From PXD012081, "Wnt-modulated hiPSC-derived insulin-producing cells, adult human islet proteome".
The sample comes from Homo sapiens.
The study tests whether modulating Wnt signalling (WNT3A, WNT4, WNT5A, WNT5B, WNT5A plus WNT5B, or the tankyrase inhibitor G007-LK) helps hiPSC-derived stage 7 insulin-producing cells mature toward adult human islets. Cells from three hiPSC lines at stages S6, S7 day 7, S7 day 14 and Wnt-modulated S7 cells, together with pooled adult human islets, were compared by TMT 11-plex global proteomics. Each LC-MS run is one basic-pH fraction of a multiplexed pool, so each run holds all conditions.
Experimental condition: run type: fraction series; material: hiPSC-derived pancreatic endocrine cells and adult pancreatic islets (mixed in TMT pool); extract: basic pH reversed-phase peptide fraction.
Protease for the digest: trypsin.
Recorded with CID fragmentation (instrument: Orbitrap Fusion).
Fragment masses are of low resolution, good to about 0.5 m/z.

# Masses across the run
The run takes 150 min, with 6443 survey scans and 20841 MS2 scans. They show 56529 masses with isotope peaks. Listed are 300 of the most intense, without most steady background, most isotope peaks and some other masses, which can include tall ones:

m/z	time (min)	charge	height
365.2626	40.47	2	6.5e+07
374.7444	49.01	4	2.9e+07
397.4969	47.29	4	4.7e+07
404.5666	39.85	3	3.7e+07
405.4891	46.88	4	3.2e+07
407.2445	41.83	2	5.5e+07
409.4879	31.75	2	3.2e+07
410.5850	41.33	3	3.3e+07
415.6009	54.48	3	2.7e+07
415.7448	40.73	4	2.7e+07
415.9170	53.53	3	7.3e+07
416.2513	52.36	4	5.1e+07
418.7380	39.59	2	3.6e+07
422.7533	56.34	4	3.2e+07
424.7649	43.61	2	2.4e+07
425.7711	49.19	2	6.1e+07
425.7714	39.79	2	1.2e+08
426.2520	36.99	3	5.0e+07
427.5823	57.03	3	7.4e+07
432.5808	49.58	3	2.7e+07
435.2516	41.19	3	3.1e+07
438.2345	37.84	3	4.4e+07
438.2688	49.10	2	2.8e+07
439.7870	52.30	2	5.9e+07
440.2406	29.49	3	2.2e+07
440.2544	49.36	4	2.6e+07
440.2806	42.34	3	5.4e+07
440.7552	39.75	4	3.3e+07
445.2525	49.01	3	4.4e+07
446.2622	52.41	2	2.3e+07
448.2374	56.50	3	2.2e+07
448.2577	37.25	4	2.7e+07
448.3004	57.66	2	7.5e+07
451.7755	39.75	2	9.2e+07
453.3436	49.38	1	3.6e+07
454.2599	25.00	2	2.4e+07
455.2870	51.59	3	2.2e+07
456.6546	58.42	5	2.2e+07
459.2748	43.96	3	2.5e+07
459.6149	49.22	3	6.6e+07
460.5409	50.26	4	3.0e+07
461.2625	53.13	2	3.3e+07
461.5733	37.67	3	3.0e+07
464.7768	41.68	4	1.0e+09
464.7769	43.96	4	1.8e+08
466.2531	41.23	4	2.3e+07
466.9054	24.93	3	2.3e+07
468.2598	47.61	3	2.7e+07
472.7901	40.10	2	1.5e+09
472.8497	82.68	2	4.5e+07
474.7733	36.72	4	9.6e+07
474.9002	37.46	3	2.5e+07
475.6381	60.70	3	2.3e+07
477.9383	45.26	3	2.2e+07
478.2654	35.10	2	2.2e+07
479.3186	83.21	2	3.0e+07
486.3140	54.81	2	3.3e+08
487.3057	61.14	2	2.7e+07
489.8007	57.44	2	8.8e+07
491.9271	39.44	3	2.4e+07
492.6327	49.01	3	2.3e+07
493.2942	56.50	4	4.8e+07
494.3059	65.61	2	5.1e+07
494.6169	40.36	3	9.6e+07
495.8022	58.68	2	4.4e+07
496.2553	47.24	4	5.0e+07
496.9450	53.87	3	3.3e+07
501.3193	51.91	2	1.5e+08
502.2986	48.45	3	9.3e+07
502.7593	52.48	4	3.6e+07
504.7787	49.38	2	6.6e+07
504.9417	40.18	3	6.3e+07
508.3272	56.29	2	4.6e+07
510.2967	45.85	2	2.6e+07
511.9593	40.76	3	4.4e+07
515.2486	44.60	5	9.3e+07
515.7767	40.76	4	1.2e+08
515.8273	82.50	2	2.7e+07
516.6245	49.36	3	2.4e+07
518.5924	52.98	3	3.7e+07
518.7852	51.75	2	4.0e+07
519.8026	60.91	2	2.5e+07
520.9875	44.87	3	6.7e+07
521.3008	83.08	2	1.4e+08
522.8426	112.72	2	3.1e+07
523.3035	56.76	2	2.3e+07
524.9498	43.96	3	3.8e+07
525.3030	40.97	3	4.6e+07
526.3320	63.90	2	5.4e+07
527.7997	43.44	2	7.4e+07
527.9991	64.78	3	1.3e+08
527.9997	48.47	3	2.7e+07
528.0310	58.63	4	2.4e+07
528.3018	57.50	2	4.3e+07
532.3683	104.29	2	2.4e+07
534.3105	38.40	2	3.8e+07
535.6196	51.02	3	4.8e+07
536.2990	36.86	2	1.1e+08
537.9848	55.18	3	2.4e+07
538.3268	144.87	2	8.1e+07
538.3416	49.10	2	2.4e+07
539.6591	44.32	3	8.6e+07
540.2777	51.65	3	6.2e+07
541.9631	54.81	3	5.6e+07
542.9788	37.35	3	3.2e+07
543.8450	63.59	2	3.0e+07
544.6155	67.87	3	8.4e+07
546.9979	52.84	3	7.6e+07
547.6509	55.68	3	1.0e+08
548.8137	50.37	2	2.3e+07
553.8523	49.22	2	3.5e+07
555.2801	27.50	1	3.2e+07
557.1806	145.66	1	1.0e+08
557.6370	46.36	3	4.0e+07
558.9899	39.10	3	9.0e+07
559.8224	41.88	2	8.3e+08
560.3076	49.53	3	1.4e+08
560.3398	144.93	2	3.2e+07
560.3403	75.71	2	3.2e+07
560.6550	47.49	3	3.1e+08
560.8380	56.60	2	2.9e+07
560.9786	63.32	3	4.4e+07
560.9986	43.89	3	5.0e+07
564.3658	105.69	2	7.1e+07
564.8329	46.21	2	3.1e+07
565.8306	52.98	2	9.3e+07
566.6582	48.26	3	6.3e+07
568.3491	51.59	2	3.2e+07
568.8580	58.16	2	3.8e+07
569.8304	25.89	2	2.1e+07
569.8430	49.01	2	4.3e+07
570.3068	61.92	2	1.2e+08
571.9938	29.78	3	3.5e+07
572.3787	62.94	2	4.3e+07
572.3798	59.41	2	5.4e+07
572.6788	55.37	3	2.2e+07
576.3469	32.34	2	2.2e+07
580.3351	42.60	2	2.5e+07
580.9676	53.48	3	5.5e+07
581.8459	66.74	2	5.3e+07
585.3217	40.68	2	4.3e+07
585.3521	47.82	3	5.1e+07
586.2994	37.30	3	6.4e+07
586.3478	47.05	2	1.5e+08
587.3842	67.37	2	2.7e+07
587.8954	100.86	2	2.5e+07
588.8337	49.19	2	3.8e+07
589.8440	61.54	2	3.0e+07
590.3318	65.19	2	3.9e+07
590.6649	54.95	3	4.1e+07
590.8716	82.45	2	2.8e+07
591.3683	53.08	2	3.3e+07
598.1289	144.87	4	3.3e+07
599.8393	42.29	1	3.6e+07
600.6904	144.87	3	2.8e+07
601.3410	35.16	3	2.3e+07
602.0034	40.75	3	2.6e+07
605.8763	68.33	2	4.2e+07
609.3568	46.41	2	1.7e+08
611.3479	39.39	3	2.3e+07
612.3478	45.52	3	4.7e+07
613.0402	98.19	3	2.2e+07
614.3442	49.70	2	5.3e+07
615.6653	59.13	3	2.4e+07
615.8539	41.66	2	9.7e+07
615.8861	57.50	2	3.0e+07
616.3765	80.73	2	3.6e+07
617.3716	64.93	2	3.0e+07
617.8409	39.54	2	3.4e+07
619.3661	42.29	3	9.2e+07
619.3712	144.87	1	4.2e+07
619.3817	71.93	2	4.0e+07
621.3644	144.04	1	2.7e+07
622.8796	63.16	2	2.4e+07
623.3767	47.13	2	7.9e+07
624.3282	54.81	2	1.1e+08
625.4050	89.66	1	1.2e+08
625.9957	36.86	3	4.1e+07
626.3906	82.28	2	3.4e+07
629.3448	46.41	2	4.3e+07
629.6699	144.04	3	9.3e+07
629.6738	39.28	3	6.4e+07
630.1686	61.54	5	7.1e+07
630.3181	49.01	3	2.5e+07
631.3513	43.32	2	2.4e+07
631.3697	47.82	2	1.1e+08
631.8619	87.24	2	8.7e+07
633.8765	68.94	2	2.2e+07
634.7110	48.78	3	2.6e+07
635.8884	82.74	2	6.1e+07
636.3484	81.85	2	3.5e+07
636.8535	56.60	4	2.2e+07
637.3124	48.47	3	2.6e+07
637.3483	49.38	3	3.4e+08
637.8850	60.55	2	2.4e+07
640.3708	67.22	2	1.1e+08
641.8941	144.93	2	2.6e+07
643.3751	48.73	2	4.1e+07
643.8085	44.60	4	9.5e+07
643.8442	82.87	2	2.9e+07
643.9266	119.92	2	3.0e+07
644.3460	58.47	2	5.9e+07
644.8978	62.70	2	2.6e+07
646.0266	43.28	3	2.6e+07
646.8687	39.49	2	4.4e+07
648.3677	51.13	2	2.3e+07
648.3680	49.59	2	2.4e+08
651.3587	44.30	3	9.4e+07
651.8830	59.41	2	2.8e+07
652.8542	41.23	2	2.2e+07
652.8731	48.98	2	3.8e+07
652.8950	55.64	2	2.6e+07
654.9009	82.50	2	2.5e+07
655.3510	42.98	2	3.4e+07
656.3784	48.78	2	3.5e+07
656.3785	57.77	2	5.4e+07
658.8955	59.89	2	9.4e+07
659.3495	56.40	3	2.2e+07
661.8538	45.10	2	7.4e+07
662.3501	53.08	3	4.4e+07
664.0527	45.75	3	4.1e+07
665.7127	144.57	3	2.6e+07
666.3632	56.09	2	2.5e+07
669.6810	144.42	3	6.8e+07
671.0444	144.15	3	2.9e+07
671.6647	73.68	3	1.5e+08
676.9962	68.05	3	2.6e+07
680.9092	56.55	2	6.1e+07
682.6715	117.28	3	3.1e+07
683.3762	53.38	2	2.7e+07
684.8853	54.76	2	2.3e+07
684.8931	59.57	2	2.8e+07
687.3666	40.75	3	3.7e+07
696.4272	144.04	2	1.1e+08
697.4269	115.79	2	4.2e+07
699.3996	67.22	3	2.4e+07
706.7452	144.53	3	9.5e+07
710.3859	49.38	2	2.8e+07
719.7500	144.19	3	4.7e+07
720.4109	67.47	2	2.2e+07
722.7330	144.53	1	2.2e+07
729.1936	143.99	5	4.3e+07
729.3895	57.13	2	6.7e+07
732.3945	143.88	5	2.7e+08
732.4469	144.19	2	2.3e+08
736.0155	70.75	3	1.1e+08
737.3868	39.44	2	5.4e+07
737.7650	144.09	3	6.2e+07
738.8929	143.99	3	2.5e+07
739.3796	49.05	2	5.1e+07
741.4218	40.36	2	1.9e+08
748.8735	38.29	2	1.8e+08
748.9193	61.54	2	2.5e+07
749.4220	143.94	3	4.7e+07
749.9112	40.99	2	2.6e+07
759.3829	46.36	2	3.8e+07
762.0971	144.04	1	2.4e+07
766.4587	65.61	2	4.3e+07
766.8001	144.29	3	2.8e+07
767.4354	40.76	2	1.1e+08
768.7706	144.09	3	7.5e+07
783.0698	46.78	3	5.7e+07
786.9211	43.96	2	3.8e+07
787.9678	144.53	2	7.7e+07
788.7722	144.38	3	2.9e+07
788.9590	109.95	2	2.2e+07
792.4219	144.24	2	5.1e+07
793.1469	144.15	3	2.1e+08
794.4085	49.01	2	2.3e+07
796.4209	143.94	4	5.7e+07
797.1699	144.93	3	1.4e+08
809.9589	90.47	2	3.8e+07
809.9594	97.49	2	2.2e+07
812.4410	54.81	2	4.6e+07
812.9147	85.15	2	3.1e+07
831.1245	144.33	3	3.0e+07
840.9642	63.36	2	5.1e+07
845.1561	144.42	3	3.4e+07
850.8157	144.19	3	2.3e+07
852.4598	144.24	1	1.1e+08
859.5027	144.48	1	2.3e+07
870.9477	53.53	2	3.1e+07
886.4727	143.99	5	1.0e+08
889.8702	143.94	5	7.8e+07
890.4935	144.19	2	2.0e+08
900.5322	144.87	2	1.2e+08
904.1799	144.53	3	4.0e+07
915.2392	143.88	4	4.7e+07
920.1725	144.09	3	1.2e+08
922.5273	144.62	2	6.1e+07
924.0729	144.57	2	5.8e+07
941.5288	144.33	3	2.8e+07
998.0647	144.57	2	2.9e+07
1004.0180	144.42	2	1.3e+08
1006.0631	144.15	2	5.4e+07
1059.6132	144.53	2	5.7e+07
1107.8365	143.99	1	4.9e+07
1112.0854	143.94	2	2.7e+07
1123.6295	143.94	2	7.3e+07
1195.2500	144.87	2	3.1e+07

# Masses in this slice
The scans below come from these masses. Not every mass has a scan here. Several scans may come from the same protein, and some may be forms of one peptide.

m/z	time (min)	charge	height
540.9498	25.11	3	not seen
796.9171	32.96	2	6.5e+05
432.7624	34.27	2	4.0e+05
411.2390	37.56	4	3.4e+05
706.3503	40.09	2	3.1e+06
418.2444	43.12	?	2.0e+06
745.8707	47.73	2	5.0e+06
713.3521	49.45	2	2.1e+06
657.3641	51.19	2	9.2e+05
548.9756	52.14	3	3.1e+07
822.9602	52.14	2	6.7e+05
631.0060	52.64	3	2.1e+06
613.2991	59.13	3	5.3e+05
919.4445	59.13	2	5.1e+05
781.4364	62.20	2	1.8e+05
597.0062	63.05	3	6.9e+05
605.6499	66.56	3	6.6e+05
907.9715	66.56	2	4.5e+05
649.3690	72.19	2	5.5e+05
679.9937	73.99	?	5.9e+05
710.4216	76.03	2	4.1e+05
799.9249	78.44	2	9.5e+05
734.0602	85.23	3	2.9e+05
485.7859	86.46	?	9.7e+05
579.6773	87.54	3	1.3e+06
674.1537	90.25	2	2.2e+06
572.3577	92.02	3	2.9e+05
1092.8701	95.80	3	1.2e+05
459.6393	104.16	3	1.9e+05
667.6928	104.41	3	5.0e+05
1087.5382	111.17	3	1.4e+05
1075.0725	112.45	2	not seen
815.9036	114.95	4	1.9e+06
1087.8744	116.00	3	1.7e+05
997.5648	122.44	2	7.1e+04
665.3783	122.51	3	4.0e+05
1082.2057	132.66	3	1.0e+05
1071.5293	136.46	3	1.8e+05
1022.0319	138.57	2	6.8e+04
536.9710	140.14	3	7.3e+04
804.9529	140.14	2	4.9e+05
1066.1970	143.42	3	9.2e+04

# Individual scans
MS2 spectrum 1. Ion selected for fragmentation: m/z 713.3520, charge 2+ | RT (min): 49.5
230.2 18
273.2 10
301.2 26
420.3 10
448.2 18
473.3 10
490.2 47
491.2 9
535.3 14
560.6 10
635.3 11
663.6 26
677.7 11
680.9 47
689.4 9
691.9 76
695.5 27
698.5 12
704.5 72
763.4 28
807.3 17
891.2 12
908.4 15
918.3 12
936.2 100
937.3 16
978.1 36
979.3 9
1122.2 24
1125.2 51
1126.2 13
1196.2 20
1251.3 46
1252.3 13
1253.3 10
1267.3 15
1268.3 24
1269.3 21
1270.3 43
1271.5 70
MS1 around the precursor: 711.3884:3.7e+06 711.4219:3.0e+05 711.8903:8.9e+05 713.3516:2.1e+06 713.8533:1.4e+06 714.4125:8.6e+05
Marked peaks: 490.2 y3 +WER, 763.4 y6 +GSE, 891.2 y7 +Q, 978.1 y8 +S, 1125.2 y9 +F, 301.2 b1 +[+229.1629]-A, 448.2 b2 +F, 535.3 b3 +S, 807.3 b6 +QGS, 936.2 b7 +E, 1251.3 b9 +WE, 473.3 y3-NH3, 918.3 b7-H2O, 273.2 a1, 420.3 a2, 635.3 a4, 704.5 parent-H2O^2, 491.2 y3 isotope, 937.3 b7 isotope, 979.3 y8 isotope, 1126.2 y9 isotope, 1252.3 b9 isotope
Top hit: [+229.1629]-AFSQGSEWER - confident
From: Zinc finger protein 462 (ZNF462, Q96JM2)

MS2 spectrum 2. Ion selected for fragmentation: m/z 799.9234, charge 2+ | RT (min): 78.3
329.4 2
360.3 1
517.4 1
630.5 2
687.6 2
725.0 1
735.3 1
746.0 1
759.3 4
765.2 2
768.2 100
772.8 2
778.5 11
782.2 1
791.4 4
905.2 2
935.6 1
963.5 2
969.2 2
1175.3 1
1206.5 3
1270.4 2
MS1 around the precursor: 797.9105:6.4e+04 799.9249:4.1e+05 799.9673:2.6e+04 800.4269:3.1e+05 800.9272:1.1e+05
Marked peaks: 360.3 y3 +ANR, 517.4 b3 +[+229.1629]-VST, 630.5 b4 +L, 687.6 b5 +G, 963.5 b7 +LY
Top hit: [+229.1629]-VSTLGLYM[+15.9949]EANR - probable
From: Translation initiation factor eIF2B subunit gamma (EIF2B3, Q9NR50)

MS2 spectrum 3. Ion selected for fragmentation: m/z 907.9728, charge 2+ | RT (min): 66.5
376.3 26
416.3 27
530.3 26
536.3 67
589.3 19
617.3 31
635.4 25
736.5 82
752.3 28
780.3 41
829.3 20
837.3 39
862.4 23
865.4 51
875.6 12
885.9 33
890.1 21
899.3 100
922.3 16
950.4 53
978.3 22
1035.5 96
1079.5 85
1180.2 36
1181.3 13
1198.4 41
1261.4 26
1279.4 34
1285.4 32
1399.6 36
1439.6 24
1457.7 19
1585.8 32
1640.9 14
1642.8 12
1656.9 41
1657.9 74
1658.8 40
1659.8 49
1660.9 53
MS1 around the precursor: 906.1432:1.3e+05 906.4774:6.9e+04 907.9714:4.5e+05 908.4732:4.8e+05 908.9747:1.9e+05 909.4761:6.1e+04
Marked peaks: 376.3 y1 +K[+229.1629], 536.3 y2 +C[+57.0215], 635.4 y3 +V, 736.5 y4 +T, 865.4 y5 +E, 978.3 y6 +L, 1035.5 y7 +G, 1198.4 y8 +Y, 1285.4 y9 +S, 1399.6 y10 +N, 416.3 b2 +[+229.1629]-GE, 530.3 b3 +N, 617.3 b4 +S, 780.3 b5 +Y, 837.3 b6 +G, 950.4 b7 +L, 1079.5 b8 +E, 1279.4 b10 +TV, 1439.6 b11 +C[+57.0215], 1261.4 b10-H2O, 589.3 a4, 752.3 a5, 922.3 a7, 899.3 parent-H2O^2
Top hit: [+229.1629]-GENSYGLETVC[+57.0215]K[+229.1629] - confident
From: Phosphatidylinositol-3,5-bisphosphate 3-phosphatase MTMR2 (MTMR2, Q13614)

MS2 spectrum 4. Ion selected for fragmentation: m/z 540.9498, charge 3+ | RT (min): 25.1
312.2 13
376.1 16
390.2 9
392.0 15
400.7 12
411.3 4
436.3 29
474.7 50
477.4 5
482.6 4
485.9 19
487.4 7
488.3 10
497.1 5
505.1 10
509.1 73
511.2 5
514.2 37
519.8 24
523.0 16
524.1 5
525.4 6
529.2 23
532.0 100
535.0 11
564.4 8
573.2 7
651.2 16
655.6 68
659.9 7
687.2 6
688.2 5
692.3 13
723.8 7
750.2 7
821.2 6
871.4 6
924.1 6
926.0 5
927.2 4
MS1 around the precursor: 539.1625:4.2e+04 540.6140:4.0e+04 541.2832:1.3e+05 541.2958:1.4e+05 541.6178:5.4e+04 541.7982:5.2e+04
Marked peaks: 564.4 y5, 651.2 y6 +S, 750.2 y7 +V, 376.1 y7^2, 411.3 y8^2 +A, 511.2 y10^2 +SL, 687.2 b4, 400.7 b5^2 +L, 871.4 b6 +A, 436.3 b6^2, 485.9 b7^2 +V, 529.2 b8^2 +S, 659.9 b10^2 +NM[+15.9949], 723.8 b12^2 +GA, 535.0 parent-H2O^3
Top hit: [+229.1629]-NQQSLAVSNM[+15.9949]GAR - probable
From: Tyrosine-protein phosphatase non-receptor type 9 (PTPN9, P43378)

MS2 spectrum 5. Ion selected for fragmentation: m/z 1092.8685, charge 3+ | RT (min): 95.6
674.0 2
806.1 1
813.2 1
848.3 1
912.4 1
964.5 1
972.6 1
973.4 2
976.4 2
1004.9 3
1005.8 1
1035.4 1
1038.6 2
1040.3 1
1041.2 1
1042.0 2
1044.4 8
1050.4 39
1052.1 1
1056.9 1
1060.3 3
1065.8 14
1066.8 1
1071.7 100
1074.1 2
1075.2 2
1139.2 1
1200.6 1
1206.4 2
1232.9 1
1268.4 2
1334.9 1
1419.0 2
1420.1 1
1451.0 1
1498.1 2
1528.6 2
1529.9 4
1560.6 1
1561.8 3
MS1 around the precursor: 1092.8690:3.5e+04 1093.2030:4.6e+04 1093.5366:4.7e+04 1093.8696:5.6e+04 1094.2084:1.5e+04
Marked peaks: 1004.9 y14^2, 1268.4 b8, 1060.3 y15-H2O^2
Top hit: [+229.1629]-FM[+15.9949]C[+57.0215]EVQVEGYNYTGM[+15.9949]GNSTNK[+229.1629]K[+229.1629] - probable
From: ATP-dependent RNA helicase A (DHX9, Q08211)

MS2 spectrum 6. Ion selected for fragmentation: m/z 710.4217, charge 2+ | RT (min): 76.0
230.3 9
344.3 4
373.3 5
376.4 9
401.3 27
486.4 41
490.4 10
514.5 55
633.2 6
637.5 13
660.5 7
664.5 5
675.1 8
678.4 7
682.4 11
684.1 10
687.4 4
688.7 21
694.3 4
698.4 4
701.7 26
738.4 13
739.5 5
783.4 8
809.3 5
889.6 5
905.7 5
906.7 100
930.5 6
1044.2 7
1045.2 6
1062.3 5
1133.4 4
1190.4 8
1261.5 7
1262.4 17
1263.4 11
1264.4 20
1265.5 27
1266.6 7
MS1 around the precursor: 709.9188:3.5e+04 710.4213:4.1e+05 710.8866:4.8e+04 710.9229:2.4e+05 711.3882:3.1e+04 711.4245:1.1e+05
Marked peaks: 376.4 y1 +K[+229.1629], 490.4 y2 +N, 637.5 y3 +F, 738.4 y4 +T, 809.3 y5 +A, 906.7 y6 +P, 344.3 b2 +[+229.1629]-GG, 401.3 b3 +G, 514.5 b4 +L, 682.4 b6 +PA, 783.4 b7 +T, 930.5 b8 +F, 889.6 y6-NH3, 664.5 b6-H2O, 373.3 a3, 486.4 a4, 701.7 parent-H2O^2, 739.5 y4 isotope
Top hit: [+229.1629]-GGGLPATFNK[+229.1629] - confident
From: Zinc finger protein 462 (ZNF462, Q96JM2)

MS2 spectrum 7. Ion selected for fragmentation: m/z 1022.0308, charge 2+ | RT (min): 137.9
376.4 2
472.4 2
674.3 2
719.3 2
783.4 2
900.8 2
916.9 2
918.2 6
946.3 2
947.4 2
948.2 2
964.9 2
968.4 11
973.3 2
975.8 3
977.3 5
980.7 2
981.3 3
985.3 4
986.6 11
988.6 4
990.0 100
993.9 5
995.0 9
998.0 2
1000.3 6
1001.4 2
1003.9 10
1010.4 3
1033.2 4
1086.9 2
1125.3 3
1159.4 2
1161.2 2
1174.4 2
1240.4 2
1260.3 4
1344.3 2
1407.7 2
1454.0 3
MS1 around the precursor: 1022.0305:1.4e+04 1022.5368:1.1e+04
Marked peaks: 783.4 y4, 1010.4 y6 +QV, 1125.3 y7 +D, 1240.4 y8 +D, 918.2 b6, 1033.2 b7 +D, 1161.2 b8 +Q, 1260.3 b9 +V
Top hit: [+229.1629]-EIMAEDDQVFLM[+15.9949]K[+229.1629] - probable
From: Cytoplasmic dynein 1 light intermediate chain 1 (DYNC1LI1, Q9Y6G9)

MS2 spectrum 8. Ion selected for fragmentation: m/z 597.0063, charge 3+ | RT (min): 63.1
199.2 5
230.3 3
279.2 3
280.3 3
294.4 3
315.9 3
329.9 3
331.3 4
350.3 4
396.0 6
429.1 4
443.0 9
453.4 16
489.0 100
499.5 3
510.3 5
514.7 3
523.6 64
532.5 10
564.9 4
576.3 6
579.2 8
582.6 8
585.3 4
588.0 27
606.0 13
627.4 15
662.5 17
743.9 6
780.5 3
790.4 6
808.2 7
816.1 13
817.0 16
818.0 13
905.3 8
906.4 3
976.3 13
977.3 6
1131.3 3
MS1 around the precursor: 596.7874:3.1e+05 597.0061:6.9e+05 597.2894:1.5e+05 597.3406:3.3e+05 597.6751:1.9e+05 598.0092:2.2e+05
Marked peaks: 579.2 y4, 905.3 y6 +YY, 453.4 y6^2, 294.4 b1^2 +[+229.1629]-K[+229.1629], 329.9 b2^2 +A, 443.0 b4^2 +PE, 606.0 b6^2 +YY, 662.5 b7^2 +L, 743.9 b8^2 +Y, 808.2 b9^2 +Q, 906.4 y6 isotope
Top hit: [+229.1629]-K[+229.1629]APEYYLYQR - confident
From: Metal transporter CNNM2 (CNNM2, Q9H8M5)

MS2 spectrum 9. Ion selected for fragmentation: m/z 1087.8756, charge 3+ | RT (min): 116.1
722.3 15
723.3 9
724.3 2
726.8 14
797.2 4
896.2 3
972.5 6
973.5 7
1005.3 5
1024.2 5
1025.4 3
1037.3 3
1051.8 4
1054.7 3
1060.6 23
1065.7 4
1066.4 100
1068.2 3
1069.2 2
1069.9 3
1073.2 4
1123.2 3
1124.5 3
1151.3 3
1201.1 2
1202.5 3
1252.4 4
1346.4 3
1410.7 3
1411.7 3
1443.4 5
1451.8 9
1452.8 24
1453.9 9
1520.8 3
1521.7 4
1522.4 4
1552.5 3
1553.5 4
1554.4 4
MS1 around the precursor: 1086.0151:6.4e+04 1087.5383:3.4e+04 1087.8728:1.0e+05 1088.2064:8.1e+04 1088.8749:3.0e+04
Marked peaks: 1410.7 y9, 797.2 b4, 896.2 b5 +V, 1024.2 b6 +Q, 1123.2 b7 +V, 1252.4 b8 +E, 1060.6 y15-H2O^2, 1411.7 y9 isotope
Top hit: [+229.1629]-FMC[+57.0215]EVQVEGYNYTGM[+15.9949]GNSTNK[+229.1629]K[+229.1629] at M+1 - likely
From: ATP-dependent RNA helicase A (DHX9, Q08211), if the peptide is right

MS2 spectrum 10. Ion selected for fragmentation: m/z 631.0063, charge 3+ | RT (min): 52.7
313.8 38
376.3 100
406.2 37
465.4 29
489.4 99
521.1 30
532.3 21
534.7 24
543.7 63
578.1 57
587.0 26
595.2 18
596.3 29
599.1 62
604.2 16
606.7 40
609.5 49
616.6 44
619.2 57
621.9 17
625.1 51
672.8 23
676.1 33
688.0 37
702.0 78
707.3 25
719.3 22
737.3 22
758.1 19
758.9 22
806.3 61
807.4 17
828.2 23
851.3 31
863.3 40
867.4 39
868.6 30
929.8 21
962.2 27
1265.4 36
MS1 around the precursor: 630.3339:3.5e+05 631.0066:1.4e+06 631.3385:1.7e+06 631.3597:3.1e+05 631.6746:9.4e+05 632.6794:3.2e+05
Marked peaks: 376.3 y1 +K[+229.1629], 489.4 y2 +L, 313.8 y3^2 +H, 828.2 y5 +SD, 465.4 y6^2 +T, 543.7 y8^2 +GV, 587.0 y9^2 +S, 719.3 b4, 806.3 b5 +S, 863.3 b6 +G, 962.2 b7 +V, 532.3 b8^2 +T, 1265.4 b10 +SD, 758.9 b12^2 +HL, 534.7 y8-NH3^2 or y8-H2O^2, 702.0 y11^2 or b11^2, 625.1 parent-H2O^3, 807.4 b5 isotope
Top hit: [+229.1629]-VC[+57.0215]TESGVTSDHLK[+229.1629] - confident
From: Myotubularin-related protein 5 (SBF1, O95248)

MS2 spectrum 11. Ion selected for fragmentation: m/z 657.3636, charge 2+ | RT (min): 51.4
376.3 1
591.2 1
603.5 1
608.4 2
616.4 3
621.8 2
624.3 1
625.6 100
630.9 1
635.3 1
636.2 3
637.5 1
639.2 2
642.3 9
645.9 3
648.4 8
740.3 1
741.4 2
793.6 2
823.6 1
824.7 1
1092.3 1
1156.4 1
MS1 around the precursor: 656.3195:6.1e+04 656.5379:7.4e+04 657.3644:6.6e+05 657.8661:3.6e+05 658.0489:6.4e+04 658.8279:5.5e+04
Marked peaks: 376.3 y1 +K[+229.1629], 608.4 y3 +TM, 648.4 parent-H2O^2
Top hit: [+229.1629]-SLM[+15.9949]ETMK[+229.1629] - possible; [+229.1629]-SLMETM[+15.9949]K[+229.1629] - unlikely
These differ only in where the modification sits.
From: Cyclin-dependent kinase 11A (CDK11A, Q9UQ88) (or a close relative)

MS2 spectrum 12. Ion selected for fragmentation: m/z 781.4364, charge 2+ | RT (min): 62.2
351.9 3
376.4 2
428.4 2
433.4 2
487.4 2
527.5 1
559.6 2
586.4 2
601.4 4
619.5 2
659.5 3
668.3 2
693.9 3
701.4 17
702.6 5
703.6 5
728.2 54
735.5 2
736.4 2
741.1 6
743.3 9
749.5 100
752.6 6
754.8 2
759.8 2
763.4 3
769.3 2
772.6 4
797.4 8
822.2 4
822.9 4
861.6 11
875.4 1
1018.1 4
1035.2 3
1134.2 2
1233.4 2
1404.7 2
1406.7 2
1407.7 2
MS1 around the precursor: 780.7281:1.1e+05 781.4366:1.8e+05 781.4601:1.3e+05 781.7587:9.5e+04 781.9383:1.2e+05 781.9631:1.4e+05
Marked peaks: 376.4 y1 +K[+229.1629], 861.6 y5, 487.4 b2 +[+229.1629]-EQ, 586.4 b3 +V, 701.4 b4 +D, 772.6 parent-H2O^2
Top hit: [+229.1629]-EQVDPLQM[+15.9949]K[+229.1629] - likely
From: Microtubule-actin cross-linking factor 1, isoforms 1/2/3/4/5 (MACF1, Q9UPN3), if the peptide is right

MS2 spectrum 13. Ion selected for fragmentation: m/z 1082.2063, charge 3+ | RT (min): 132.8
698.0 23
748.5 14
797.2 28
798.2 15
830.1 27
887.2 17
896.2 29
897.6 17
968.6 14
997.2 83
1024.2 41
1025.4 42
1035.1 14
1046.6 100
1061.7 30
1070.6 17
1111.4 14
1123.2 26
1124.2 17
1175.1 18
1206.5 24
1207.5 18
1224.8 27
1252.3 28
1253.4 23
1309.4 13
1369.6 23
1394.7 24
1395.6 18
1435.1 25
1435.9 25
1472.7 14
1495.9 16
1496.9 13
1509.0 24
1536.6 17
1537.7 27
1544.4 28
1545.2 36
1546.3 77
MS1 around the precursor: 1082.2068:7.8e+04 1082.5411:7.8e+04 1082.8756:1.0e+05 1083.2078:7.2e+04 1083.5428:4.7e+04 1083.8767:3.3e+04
Marked peaks: 1206.5 y7, 1394.7 y9 +GM, 698.0 y9^2, 1495.9 y10 +T, 748.5 y10^2, 830.1 y11^2 +Y, 887.2 y12^2 +N, 968.6 y13^2 +Y, 997.2 y14^2 +G, 1061.7 y15^2 +E, 1111.4 y16^2 +V, 1175.1 y17^2 +Q, 1224.8 y18^2 +V, 1369.6 y20^2 +C[+57.0215]E, 797.2 b4, 896.2 b5 +V, 1024.2 b6 +Q, 1123.2 b7 +V, 1252.3 b8 +E, 1309.4 b9 +G, 1435.1 b21^2 or y21^2, 798.2 b4 isotope, 1124.2 b7 isotope, 1207.5 y7 isotope, 1253.4 b8 isotope, 1395.6 y9 isotope, 1496.9 y10 isotope
Top hit: [+229.1629]-FMC[+57.0215]EVQVEGYNYTGMGNSTNK[+229.1629]K[+229.1629] - confident
From: ATP-dependent RNA helicase A (DHX9, Q08211)

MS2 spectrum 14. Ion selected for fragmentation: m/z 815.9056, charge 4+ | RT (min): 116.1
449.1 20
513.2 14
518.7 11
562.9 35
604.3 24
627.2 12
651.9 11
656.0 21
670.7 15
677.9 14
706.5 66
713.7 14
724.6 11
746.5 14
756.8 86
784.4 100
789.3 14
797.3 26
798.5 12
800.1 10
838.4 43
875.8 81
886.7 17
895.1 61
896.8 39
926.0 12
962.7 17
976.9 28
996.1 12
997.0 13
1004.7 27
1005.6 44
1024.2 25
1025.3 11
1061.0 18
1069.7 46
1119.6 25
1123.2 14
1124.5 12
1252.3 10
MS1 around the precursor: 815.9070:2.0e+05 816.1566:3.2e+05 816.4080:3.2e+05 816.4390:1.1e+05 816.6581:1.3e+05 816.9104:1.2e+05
Relative to scan 13, the neutral mass is about 16.00 Da heavier. Shared peaks include scan 13's b4, b6 and b8. Shifted by that mass, divided by the ion's charge: that scan's y11^2 to 838.4, y12^2 to 895.1, y13^2 to 976.9, y14^2 to 1004.7, y15^2 to 1069.7.
Marked peaks: 838.4 y11^2, 895.1 y12^2 +N, 976.9 y13^2 +Y, 1004.7 y14^2 +G, 1069.7 y15^2 +E, 746.5 y16^3 +V, 789.3 y17^3 +Q, 797.3 b4, 1024.2 b6 +VQ, 1252.3 b8 +VE, 875.8 b12^2, 926.0 b13^2 +T, 996.1 y14-H2O^2, 1025.3 b6 isotope
Top hit: [+229.1629]-FMC[+57.0215]EVQVEGYNYTGM[+15.9949]GNSTNK[+229.1629]K[+229.1629] - confident
From: ATP-dependent RNA helicase A (DHX9, Q08211)

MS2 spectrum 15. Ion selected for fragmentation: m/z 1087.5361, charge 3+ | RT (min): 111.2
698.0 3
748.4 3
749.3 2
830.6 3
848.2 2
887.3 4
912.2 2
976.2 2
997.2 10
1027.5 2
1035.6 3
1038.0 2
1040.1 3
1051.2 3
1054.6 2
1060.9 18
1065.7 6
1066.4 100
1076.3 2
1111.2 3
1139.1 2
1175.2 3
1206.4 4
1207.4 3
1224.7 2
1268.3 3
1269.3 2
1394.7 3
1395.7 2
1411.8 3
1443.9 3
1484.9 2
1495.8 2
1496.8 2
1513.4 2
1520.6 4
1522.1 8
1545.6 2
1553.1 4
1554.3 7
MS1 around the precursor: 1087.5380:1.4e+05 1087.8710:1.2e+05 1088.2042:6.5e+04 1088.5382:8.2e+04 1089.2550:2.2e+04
Relative to scan 13, this peptide measures about 15.99 Da heavier. The peaks in common include scan 13's y7, y9, y10^2, y14^2 and y17^2. Moved by the same mass: that scan's b5 to 912.2, b6 to 1040.1, b7 to 1139.1, b8 to 1268.3.
Marked peaks: 1035.6 y5, 1206.4 y7 +GN, 1394.7 y9 +GM, 748.4 y10^2 +T, 997.2 y14^2, 1175.2 y17^2 +QVE, 912.2 b5, 1040.1 b6 +Q, 1139.1 b7 +V, 1268.3 b8 +E, 1269.3 b8 isotope, 1395.7 y9 isotope
Top hit: [+229.1629]-FM[+15.9949]C[+57.0215]EVQVEGYNYTGMGNSTNK[+229.1629]K[+229.1629] - probable
From: ATP-dependent RNA helicase A (DHX9, Q08211)

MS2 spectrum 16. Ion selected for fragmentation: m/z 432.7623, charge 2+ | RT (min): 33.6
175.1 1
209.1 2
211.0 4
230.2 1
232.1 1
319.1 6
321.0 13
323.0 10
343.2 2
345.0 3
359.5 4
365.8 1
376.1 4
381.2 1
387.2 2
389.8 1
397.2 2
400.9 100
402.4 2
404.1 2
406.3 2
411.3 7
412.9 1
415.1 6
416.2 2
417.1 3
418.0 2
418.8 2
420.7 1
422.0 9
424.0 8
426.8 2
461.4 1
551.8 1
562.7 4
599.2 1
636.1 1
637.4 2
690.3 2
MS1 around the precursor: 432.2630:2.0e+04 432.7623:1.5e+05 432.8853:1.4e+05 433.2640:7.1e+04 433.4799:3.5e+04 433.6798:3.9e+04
Marked peaks: none made
Top hit: none found

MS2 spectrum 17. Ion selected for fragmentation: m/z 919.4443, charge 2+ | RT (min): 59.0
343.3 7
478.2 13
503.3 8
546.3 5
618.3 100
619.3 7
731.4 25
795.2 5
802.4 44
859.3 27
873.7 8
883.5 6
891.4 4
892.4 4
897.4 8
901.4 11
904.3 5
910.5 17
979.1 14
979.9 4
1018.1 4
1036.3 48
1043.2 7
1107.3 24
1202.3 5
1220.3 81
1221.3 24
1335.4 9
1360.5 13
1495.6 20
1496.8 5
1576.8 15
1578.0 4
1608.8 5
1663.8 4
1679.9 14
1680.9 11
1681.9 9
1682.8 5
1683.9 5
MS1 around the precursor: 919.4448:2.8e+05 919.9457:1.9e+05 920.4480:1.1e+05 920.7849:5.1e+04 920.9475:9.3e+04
Marked peaks: 478.2 y4, 795.2 y7 +STE, 979.1 y9 +PS, 1036.3 y10 +G, 1107.3 y11 +A, 1220.3 y12 +L, 1335.4 y13 +D, 1495.6 y14 +C[+57.0215], 343.3 b1 +[+229.1629]-L, 503.3 b2 +C[+57.0215], 618.3 b3 +D, 731.4 b4 +L, 802.4 b5 +A, 859.3 b6 +G, 1043.2 b8 +PS, 1360.5 b11 +STE, 1576.8 b13 +SE, 1663.8 b14 +S, 910.5 parent-H2O^2, 619.3 b3 isotope, 979.9 y9 isotope, 1221.3 y12 isotope, 1578.0 b13 isotope
Top hit: [+229.1629]-LC[+57.0215]DLAGPSSTESESR - confident
From: Brefeldin A-inhibited guanine nucleotide-exchange protein 3 (ARFGEF3, Q5TH69)

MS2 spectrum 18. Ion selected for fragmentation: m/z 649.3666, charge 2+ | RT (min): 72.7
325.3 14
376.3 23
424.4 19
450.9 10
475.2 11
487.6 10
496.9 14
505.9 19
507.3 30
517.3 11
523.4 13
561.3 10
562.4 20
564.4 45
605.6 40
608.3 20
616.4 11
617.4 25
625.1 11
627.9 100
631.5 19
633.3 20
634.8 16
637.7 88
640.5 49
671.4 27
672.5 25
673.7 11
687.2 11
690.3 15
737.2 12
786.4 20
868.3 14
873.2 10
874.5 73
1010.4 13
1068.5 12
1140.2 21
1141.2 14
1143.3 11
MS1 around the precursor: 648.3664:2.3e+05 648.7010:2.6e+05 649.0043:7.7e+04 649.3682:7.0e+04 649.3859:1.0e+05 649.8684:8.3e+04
Marked peaks: 376.3 y1 +K[+229.1629], 507.3 y2 +M, 608.3 y3 +T, 737.2 y4 +E, 868.3 y5 +M, 561.3 b3 +[+229.1629]-SLM, 690.3 b4 +E, 640.5 parent-H2O^2
Top hit: [+229.1629]-SLMETMK[+229.1629] - confident
From: Cyclin-dependent kinase 11A (CDK11A, Q9UQ88) (or a close relative)

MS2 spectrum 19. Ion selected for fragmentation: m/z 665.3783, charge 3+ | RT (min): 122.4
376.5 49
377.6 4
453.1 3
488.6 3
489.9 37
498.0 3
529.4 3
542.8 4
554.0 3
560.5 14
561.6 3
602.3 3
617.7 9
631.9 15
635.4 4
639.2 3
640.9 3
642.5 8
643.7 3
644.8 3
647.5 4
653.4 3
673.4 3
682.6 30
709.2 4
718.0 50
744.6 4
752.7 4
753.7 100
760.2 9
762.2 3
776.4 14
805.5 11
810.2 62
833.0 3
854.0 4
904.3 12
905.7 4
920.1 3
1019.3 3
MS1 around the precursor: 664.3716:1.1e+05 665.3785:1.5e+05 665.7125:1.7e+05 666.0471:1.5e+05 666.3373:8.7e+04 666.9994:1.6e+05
Marked peaks: 376.5 y1 +K[+229.1629], 560.5 y3 +AL, 488.6 y7^2, 529.4 b3 +[+229.1629]-EAV, 642.5 b4 +L, 805.5 b5 +Y, 904.3 b6 +V, 554.0 b8^2 +DS, 617.7 b9^2 +Q, 682.6 b10^2 +E, 718.0 b11^2 +A, 753.7 b12^2 +A, 810.2 b13^2 +L, 377.6 y1 isotope, 561.6 y3 isotope
Top hit: [+229.1629]-EAVLYVDSQEAALK[+229.1629] - confident
From: Ketimine reductase mu-crystallin (CRYM, Q14894)

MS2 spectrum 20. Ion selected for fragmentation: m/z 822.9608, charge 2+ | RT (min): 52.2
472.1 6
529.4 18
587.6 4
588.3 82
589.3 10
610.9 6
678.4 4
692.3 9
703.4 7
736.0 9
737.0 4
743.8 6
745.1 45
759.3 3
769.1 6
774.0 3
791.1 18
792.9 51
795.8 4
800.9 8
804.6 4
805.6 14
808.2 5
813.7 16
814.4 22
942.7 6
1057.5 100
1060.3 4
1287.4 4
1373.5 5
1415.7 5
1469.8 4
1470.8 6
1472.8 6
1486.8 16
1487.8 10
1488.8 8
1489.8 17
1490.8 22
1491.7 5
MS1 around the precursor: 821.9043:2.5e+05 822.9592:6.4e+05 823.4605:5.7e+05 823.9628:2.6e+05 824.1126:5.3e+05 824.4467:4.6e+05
Marked peaks: 588.3 y4, 703.4 y5 +D, 587.6 y7^2 +LK[+229.1629], 942.7 b5, 1057.5 b6 +D, 529.4 b6^2, 610.9 b7^2 +Y, 692.3 b8^2 +Y, 1470.8 b9 +S, 736.0 b9^2, 813.7 parent-H2O^2, 589.3 y4 isotope
Top hit: [+229.1629]-GANLK[+229.1629]DYYSR - confident
From: ATP-dependent RNA helicase A (DHX9, Q08211)

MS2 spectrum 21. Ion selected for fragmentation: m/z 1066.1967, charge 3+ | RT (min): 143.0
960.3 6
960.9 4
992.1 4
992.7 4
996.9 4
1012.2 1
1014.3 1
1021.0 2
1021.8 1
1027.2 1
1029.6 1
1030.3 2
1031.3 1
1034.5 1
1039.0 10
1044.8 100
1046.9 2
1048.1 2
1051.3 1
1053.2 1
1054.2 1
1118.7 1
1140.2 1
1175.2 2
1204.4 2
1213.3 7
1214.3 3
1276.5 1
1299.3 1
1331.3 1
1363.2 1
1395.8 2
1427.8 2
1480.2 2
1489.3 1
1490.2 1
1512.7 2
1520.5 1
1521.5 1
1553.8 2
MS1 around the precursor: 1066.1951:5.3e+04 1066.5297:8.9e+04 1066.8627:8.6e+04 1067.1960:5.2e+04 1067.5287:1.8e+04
Marked peaks: 1213.3 y11, 996.9 y18^2, 960.3 b6, 992.7 b15^2, 1044.8 y19-NH3^2 or y19-H2O^2, 1214.3 y11 isotope
Top hit: [+229.1629]-LENNM[+15.9949]LMLPSVRPQDAGTYVC[+57.0215]TATNR - likely; [+229.1629]-LENNMLM[+15.9949]LPSVRPQDAGTYVC[+57.0215]TATNR - unlikely
These differ only in where the modification sits.
From: Basement membrane-specific heparan sulfate proteoglycan core protein (HSPG2, P98160)

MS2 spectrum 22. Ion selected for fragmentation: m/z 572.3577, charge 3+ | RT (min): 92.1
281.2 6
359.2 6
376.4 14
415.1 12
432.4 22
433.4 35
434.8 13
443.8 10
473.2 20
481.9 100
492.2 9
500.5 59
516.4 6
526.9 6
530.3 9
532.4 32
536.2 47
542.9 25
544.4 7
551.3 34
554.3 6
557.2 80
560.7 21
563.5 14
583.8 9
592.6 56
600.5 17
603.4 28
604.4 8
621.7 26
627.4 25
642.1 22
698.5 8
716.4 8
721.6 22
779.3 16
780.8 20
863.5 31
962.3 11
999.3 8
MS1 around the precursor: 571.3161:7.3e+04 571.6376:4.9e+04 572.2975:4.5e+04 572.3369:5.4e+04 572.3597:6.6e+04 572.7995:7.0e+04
Marked peaks: 376.4 y1 +K[+229.1629], 433.4 y2 +G, 532.4 y3 +V, 603.4 y4 +A, 716.4 y5 +I, 415.1 b5^2, 500.5 b7^2 +GN, 557.2 b8^2 +I, 592.6 b9^2 +A, 642.1 b10^2 +V, 698.5 y5-H2O, 604.4 y4 isotope
Top hit: [+229.1629]-RLSIEGNIAVGK[+229.1629] - confident
From: Deoxyguanosine kinase, mitochondrial (DGUOK, Q16854)

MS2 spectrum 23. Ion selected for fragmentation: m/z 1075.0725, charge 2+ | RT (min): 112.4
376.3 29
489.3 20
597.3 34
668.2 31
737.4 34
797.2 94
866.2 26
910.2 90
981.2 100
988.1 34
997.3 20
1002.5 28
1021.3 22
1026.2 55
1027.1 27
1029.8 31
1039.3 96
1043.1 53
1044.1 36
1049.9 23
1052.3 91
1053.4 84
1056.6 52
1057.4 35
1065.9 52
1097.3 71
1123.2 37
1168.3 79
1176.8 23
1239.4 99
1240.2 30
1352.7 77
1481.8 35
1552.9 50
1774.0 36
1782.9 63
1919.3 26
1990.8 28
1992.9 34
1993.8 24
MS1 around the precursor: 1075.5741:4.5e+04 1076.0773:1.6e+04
Marked peaks: 376.3 y1 +K[+229.1629], 489.3 y2 +L, 737.4 y4 +TF, 866.2 y5 +E, 1026.2 y6 +C[+57.0215], 1097.3 y7 +A, 1168.3 y8 +A, 1239.4 y9 +A, 1352.7 y10 +I, 1481.8 y11 +E, 1552.9 y12 +A, 1782.9 y14 +TE, 597.3 b3 +[+229.1629]-HTE, 668.2 b4 +A, 797.2 b5 +E, 910.2 b6 +I, 981.2 b7 +A, 1052.3 b8 +A, 1123.2 b9 +A, 1065.9 parent-H2O^2, 1027.1 y6 isotope, 1240.2 y9 isotope
Top hit: [+229.1629]-HTEAEIAAAC[+57.0215]ETFLK[+229.1629] - confident
From: Alpha-ketoglutarate-dependent dioxygenase FTO (FTO, Q9C0B1)

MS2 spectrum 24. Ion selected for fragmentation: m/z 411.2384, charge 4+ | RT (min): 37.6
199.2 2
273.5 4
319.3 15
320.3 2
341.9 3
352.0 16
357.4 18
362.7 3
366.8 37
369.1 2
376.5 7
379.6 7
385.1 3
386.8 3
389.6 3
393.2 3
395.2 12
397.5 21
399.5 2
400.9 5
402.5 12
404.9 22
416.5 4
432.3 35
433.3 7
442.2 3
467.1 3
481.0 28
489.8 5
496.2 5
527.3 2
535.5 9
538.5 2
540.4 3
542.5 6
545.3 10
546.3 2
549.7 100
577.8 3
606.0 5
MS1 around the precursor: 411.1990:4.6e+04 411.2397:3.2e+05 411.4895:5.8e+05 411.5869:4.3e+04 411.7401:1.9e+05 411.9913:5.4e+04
Marked peaks: 319.3 y3 +SGR, 432.3 y4 +L, 545.3 y5 +I, 341.9 y6^2 +H, 352.0 b2^2 +[+229.1629]-K[+229.1629]D, 481.0 b4^2 +EE, 549.7 b5^2 +H, 366.8 b5^3, 606.0 b6^2 +I, 397.5 y7-H2O^2, 433.3 y4 isotope, 546.3 y5 isotope
Top hit: [+229.1629]-K[+229.1629]DEEHILSGR - confident
From: GPALPP motifs-containing protein 1 (GPALPP1, Q8IXQ4)

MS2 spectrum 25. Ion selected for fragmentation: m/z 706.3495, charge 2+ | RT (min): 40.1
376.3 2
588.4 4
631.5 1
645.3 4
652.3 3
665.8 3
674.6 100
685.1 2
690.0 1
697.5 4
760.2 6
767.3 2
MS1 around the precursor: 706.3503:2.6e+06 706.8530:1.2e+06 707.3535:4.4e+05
Marked peaks: 376.3 y1 +K[+229.1629], 652.3 y3 +M[+15.9949]E, 767.3 y4 +D, 645.3 b3 +[+229.1629]-NWD, 760.2 b4 +D, 697.5 parent-H2O^2
Top hit: [+229.1629]-NWDDM[+15.9949]EK[+229.1629] - likely
From: Actin, cytoplasmic 2 (ACTG1, P63261) (or a close relative), if the peptide is right

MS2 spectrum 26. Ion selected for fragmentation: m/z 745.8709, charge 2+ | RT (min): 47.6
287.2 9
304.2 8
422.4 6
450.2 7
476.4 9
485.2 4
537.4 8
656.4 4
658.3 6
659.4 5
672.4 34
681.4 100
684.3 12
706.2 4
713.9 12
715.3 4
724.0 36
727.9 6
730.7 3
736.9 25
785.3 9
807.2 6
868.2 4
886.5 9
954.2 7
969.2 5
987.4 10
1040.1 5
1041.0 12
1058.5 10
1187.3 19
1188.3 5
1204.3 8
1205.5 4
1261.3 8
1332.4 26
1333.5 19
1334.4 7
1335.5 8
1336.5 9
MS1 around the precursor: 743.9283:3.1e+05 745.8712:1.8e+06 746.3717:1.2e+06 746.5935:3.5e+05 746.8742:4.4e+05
Marked peaks: 304.2 y2 +RE, 706.2 y6, 807.2 y7 +T, 1204.3 y10 +YSF, 287.2 b1 +[+229.1629]-G, 450.2 b2 +Y, 537.4 b3 +S, 684.3 b4 +F, 785.3 b5 +T, 886.5 b6 +T, 987.4 b7 +T, 1058.5 b8 +A, 672.4 b10^2 +ER, 868.2 b6-H2O, 656.4 a4, 1187.3 b9 or y10-NH3, 736.9 parent-H2O^2, 1205.5 y10 isotope
Top hit: [+229.1629]-GYSFTTTAERE - confident
From: Actin, cytoplasmic 2 (ACTG1, P63261) (or a close relative)

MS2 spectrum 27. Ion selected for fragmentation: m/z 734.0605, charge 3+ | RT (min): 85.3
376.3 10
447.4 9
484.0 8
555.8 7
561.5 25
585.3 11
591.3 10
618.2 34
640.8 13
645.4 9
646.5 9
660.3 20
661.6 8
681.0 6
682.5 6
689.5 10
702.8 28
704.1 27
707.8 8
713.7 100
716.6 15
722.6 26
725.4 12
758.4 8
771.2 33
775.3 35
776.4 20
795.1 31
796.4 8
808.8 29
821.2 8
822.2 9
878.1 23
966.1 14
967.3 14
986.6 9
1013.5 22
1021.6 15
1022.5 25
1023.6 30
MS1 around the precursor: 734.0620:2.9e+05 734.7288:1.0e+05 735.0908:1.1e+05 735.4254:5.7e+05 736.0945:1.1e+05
Marked peaks: 585.3 y5, 713.7 y10^2, 771.2 y11^2 +D, 660.3 b4, 775.3 b5 +D, 808.8 b10^2, 1013.5 b14^2, 776.4 b5 isotope
Top hit: [+229.1629]-SVEDDWSK[+229.1629]PLPPSER - probable
From: ATP-dependent RNA helicase DDX3Y (DDX3Y, O15523)

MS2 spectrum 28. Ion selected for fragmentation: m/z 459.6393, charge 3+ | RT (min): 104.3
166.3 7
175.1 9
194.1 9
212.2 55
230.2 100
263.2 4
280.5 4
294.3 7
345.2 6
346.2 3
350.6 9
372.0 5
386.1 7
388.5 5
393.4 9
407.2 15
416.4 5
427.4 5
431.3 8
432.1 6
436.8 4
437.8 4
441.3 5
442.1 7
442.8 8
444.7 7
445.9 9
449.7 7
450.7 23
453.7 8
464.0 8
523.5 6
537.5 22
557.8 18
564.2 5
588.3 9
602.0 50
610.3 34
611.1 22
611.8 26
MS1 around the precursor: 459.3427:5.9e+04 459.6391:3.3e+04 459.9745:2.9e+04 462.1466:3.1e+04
Marked peaks: 175.1 y1 +R, 564.2 y4 +LFE, 350.6 b2^2 +[+229.1629]-K[+229.1629]L, 407.2 b3^2 +L, 464.0 b4^2 +L, 537.5 b5^2 +F, 602.0 b6^2 +E
Top hit: [+229.1629]-K[+229.1629]LLLFER - confident
From: Vacuolar protein sorting-associated protein 41 homolog (VPS41, P49754)

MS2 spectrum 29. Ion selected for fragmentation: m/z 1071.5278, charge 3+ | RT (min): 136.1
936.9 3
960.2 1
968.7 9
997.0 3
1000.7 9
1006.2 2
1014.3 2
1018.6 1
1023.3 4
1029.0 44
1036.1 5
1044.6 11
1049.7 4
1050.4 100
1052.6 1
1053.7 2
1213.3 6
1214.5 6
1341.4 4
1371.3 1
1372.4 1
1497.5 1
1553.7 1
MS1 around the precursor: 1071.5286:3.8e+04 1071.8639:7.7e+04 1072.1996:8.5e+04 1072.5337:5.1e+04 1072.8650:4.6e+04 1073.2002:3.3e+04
Marked peaks: 1213.3 y11, 997.0 y18^2, 1053.7 y19^2 +L, 1000.7 b15^2, 1036.1 b16^2 +A, 1044.6 y19-H2O^2 or y19-NH3^2
Top hit: [+229.1629]-LENNM[+15.9949]LM[+15.9949]LPSVRPQDAGTYVC[+57.0215]TATNR - probable
From: Basement membrane-specific heparan sulfate proteoglycan core protein (HSPG2, P98160)

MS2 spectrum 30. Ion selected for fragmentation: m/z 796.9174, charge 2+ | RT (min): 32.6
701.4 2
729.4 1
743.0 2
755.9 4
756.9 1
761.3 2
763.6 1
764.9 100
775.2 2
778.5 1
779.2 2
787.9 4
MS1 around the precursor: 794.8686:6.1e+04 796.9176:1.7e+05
Marked peaks: 787.9 parent-H2O^2
Top hit: [+229.1629]-TLQEQSGAM[+15.9949]NIR - possible
From: Vacuolar protein sorting-associated protein 52 homolog (VPS52, Q8N1B4), if the peptide is right

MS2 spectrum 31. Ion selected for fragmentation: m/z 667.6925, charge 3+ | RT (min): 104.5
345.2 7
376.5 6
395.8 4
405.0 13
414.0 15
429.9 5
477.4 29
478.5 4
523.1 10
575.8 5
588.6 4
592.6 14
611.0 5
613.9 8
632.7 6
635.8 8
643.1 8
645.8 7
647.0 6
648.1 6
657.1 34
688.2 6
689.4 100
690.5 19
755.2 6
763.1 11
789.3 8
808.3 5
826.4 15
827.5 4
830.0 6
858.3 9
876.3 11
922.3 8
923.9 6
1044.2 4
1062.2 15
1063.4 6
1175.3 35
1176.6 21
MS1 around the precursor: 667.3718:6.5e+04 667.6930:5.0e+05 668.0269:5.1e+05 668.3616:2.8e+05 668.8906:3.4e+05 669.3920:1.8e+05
Marked peaks: 477.4 y2 +TK[+229.1629], 689.4 y4 +PD, 826.4 y5 +H, 414.0 y5^2, 405.0 y8^3 +SWI, 830.0 y12^2, 688.2 b4, 789.3 b5 +T, 876.3 b6 +S, 1062.2 b7 +W, 1175.3 b8 +I, 763.1 b11^2 +HPD, 808.3 y5-H2O, 858.3 b6-H2O, 657.1 b9^2 or y9^2, 478.5 y2 isotope, 690.5 y4 isotope, 827.5 y5 isotope, 1063.4 b7 isotope
Top hit: [+229.1629]-INC[+57.0215]ATSWIHPDTK[+229.1629] - confident
From: Mitogen-activated protein kinase kinase kinase kinase 5 (MAP4K5, Q9Y4K4)

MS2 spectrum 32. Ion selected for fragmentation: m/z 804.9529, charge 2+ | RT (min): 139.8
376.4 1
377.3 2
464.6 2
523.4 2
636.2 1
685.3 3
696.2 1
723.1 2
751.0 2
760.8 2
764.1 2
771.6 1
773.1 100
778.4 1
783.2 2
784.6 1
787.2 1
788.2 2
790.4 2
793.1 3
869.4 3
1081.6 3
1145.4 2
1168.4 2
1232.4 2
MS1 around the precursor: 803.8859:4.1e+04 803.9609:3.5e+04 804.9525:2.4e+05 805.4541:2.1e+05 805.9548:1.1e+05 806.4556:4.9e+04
Marked peaks: 793.1 a5
Top hit: [+229.1629]-FSPLM[+15.9949]TAAVLGTR - probable
From: Pyridoxal-dependent decarboxylase domain-containing protein 1 (PDXDC1, Q6P996)

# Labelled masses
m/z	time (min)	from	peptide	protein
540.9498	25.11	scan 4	[+229.1629]-NQQSLAVSNM[+15.9949]GAR	PTPN9
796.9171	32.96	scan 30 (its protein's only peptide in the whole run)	[+229.1629]-TLQEQSGAM[+15.9949]NIR (uncertain)	VPS52, if the peptide is right (rests on one peptide)
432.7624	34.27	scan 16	no label	-
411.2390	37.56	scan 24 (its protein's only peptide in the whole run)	[+229.1629]-K[+229.1629]DEEHILSGR	GPALPP1 (rests on one peptide)
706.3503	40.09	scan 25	[+229.1629]-NWDDM[+15.9949]EK[+229.1629] (uncertain)	ACTG1 (or a close relative), if the peptide is right
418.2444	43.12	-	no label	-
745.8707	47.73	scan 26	[+229.1629]-GYSFTTTAERE	ACTG1 (or a close relative)
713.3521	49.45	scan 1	[+229.1629]-AFSQGSEWER	ZNF462
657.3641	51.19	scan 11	[+229.1629]-SLM[+15.9949]ETMK[+229.1629] (site uncertain)	CDK11A (or a close relative)
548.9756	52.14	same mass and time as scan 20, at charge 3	[+229.1629]-GANLK[+229.1629]DYYSR	DHX9
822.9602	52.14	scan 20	[+229.1629]-GANLK[+229.1629]DYYSR	DHX9
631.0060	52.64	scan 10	[+229.1629]-VC[+57.0215]TESGVTSDHLK[+229.1629]	SBF1
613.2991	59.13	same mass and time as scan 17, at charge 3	[+229.1629]-LC[+57.0215]DLAGPSSTESESR	ARFGEF3
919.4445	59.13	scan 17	[+229.1629]-LC[+57.0215]DLAGPSSTESESR	ARFGEF3
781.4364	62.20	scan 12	[+229.1629]-EQVDPLQM[+15.9949]K[+229.1629] (uncertain)	MACF1, if the peptide is right
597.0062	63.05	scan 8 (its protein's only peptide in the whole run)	[+229.1629]-K[+229.1629]APEYYLYQR	CNNM2 (rests on one peptide)
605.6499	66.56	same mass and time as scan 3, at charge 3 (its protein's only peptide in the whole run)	[+229.1629]-GENSYGLETVC[+57.0215]K[+229.1629]	MTMR2 (rests on one peptide)
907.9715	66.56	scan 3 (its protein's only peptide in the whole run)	[+229.1629]-GENSYGLETVC[+57.0215]K[+229.1629]	MTMR2 (rests on one peptide)
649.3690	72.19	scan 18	[+229.1629]-SLMETMK[+229.1629]	CDK11A (or a close relative)
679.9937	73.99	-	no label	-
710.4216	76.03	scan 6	[+229.1629]-GGGLPATFNK[+229.1629]	ZNF462
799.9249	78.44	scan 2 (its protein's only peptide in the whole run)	[+229.1629]-VSTLGLYM[+15.9949]EANR	EIF2B3 (rests on one peptide)
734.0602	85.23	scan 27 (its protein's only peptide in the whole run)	[+229.1629]-SVEDDWSK[+229.1629]PLPPSER	DDX3Y (rests on one peptide)
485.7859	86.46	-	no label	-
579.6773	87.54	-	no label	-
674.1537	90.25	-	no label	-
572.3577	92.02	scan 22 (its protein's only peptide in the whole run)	[+229.1629]-RLSIEGNIAVGK[+229.1629]	DGUOK (rests on one peptide)
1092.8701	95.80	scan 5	[+229.1629]-FM[+15.9949]C[+57.0215]EVQVEGYNYTGM[+15.9949]GNSTNK[+229.1629]K[+229.1629]	DHX9
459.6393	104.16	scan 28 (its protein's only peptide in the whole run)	[+229.1629]-K[+229.1629]LLLFER	VPS41 (rests on one peptide)
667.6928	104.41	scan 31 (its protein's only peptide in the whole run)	[+229.1629]-INC[+57.0215]ATSWIHPDTK[+229.1629]	MAP4K5 (rests on one peptide)
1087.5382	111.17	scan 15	[+229.1629]-FM[+15.9949]C[+57.0215]EVQVEGYNYTGMGNSTNK[+229.1629]K[+229.1629]	DHX9
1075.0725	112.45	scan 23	[+229.1629]-HTEAEIAAAC[+57.0215]ETFLK[+229.1629]	FTO
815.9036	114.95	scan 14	[+229.1629]-FMC[+57.0215]EVQVEGYNYTGM[+15.9949]GNSTNK[+229.1629]K[+229.1629]	DHX9
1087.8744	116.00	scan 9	[+229.1629]-FMC[+57.0215]EVQVEGYNYTGM[+15.9949]GNSTNK[+229.1629]K[+229.1629] at M+1 (uncertain)	DHX9, if the peptide is right
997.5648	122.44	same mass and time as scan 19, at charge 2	[+229.1629]-EAVLYVDSQEAALK[+229.1629]	CRYM
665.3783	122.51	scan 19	[+229.1629]-EAVLYVDSQEAALK[+229.1629]	CRYM
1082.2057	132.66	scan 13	[+229.1629]-FMC[+57.0215]EVQVEGYNYTGMGNSTNK[+229.1629]K[+229.1629]	DHX9
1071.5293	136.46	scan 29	[+229.1629]-LENNM[+15.9949]LM[+15.9949]LPSVRPQDAGTYVC[+57.0215]TATNR	HSPG2
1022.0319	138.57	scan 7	[+229.1629]-EIMAEDDQVFLM[+15.9949]K[+229.1629]	DYNC1LI1
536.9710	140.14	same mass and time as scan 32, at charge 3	[+229.1629]-FSPLM[+15.9949]TAAVLGTR	PDXDC1
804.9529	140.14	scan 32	[+229.1629]-FSPLM[+15.9949]TAAVLGTR	PDXDC1
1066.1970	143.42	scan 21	[+229.1629]-LENNM[+15.9949]LMLPSVRPQDAGTYVC[+57.0215]TATNR (site uncertain)	HSPG2

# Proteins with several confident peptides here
- Scans 1 and 6: 2 peptides of Zinc finger protein 462 (ZNF462, Q96JM2). These scans cover residues 997-1006 and 2422-2431 of its 2506 residues.
- Scans 5, 13, 14, 15 and 20: 2 peptides of ATP-dependent RNA helicase A (DHX9, Q08211). These scans cover residues 34-55 and 142-151 of its 1270 residues. Scan 9 may belong here too.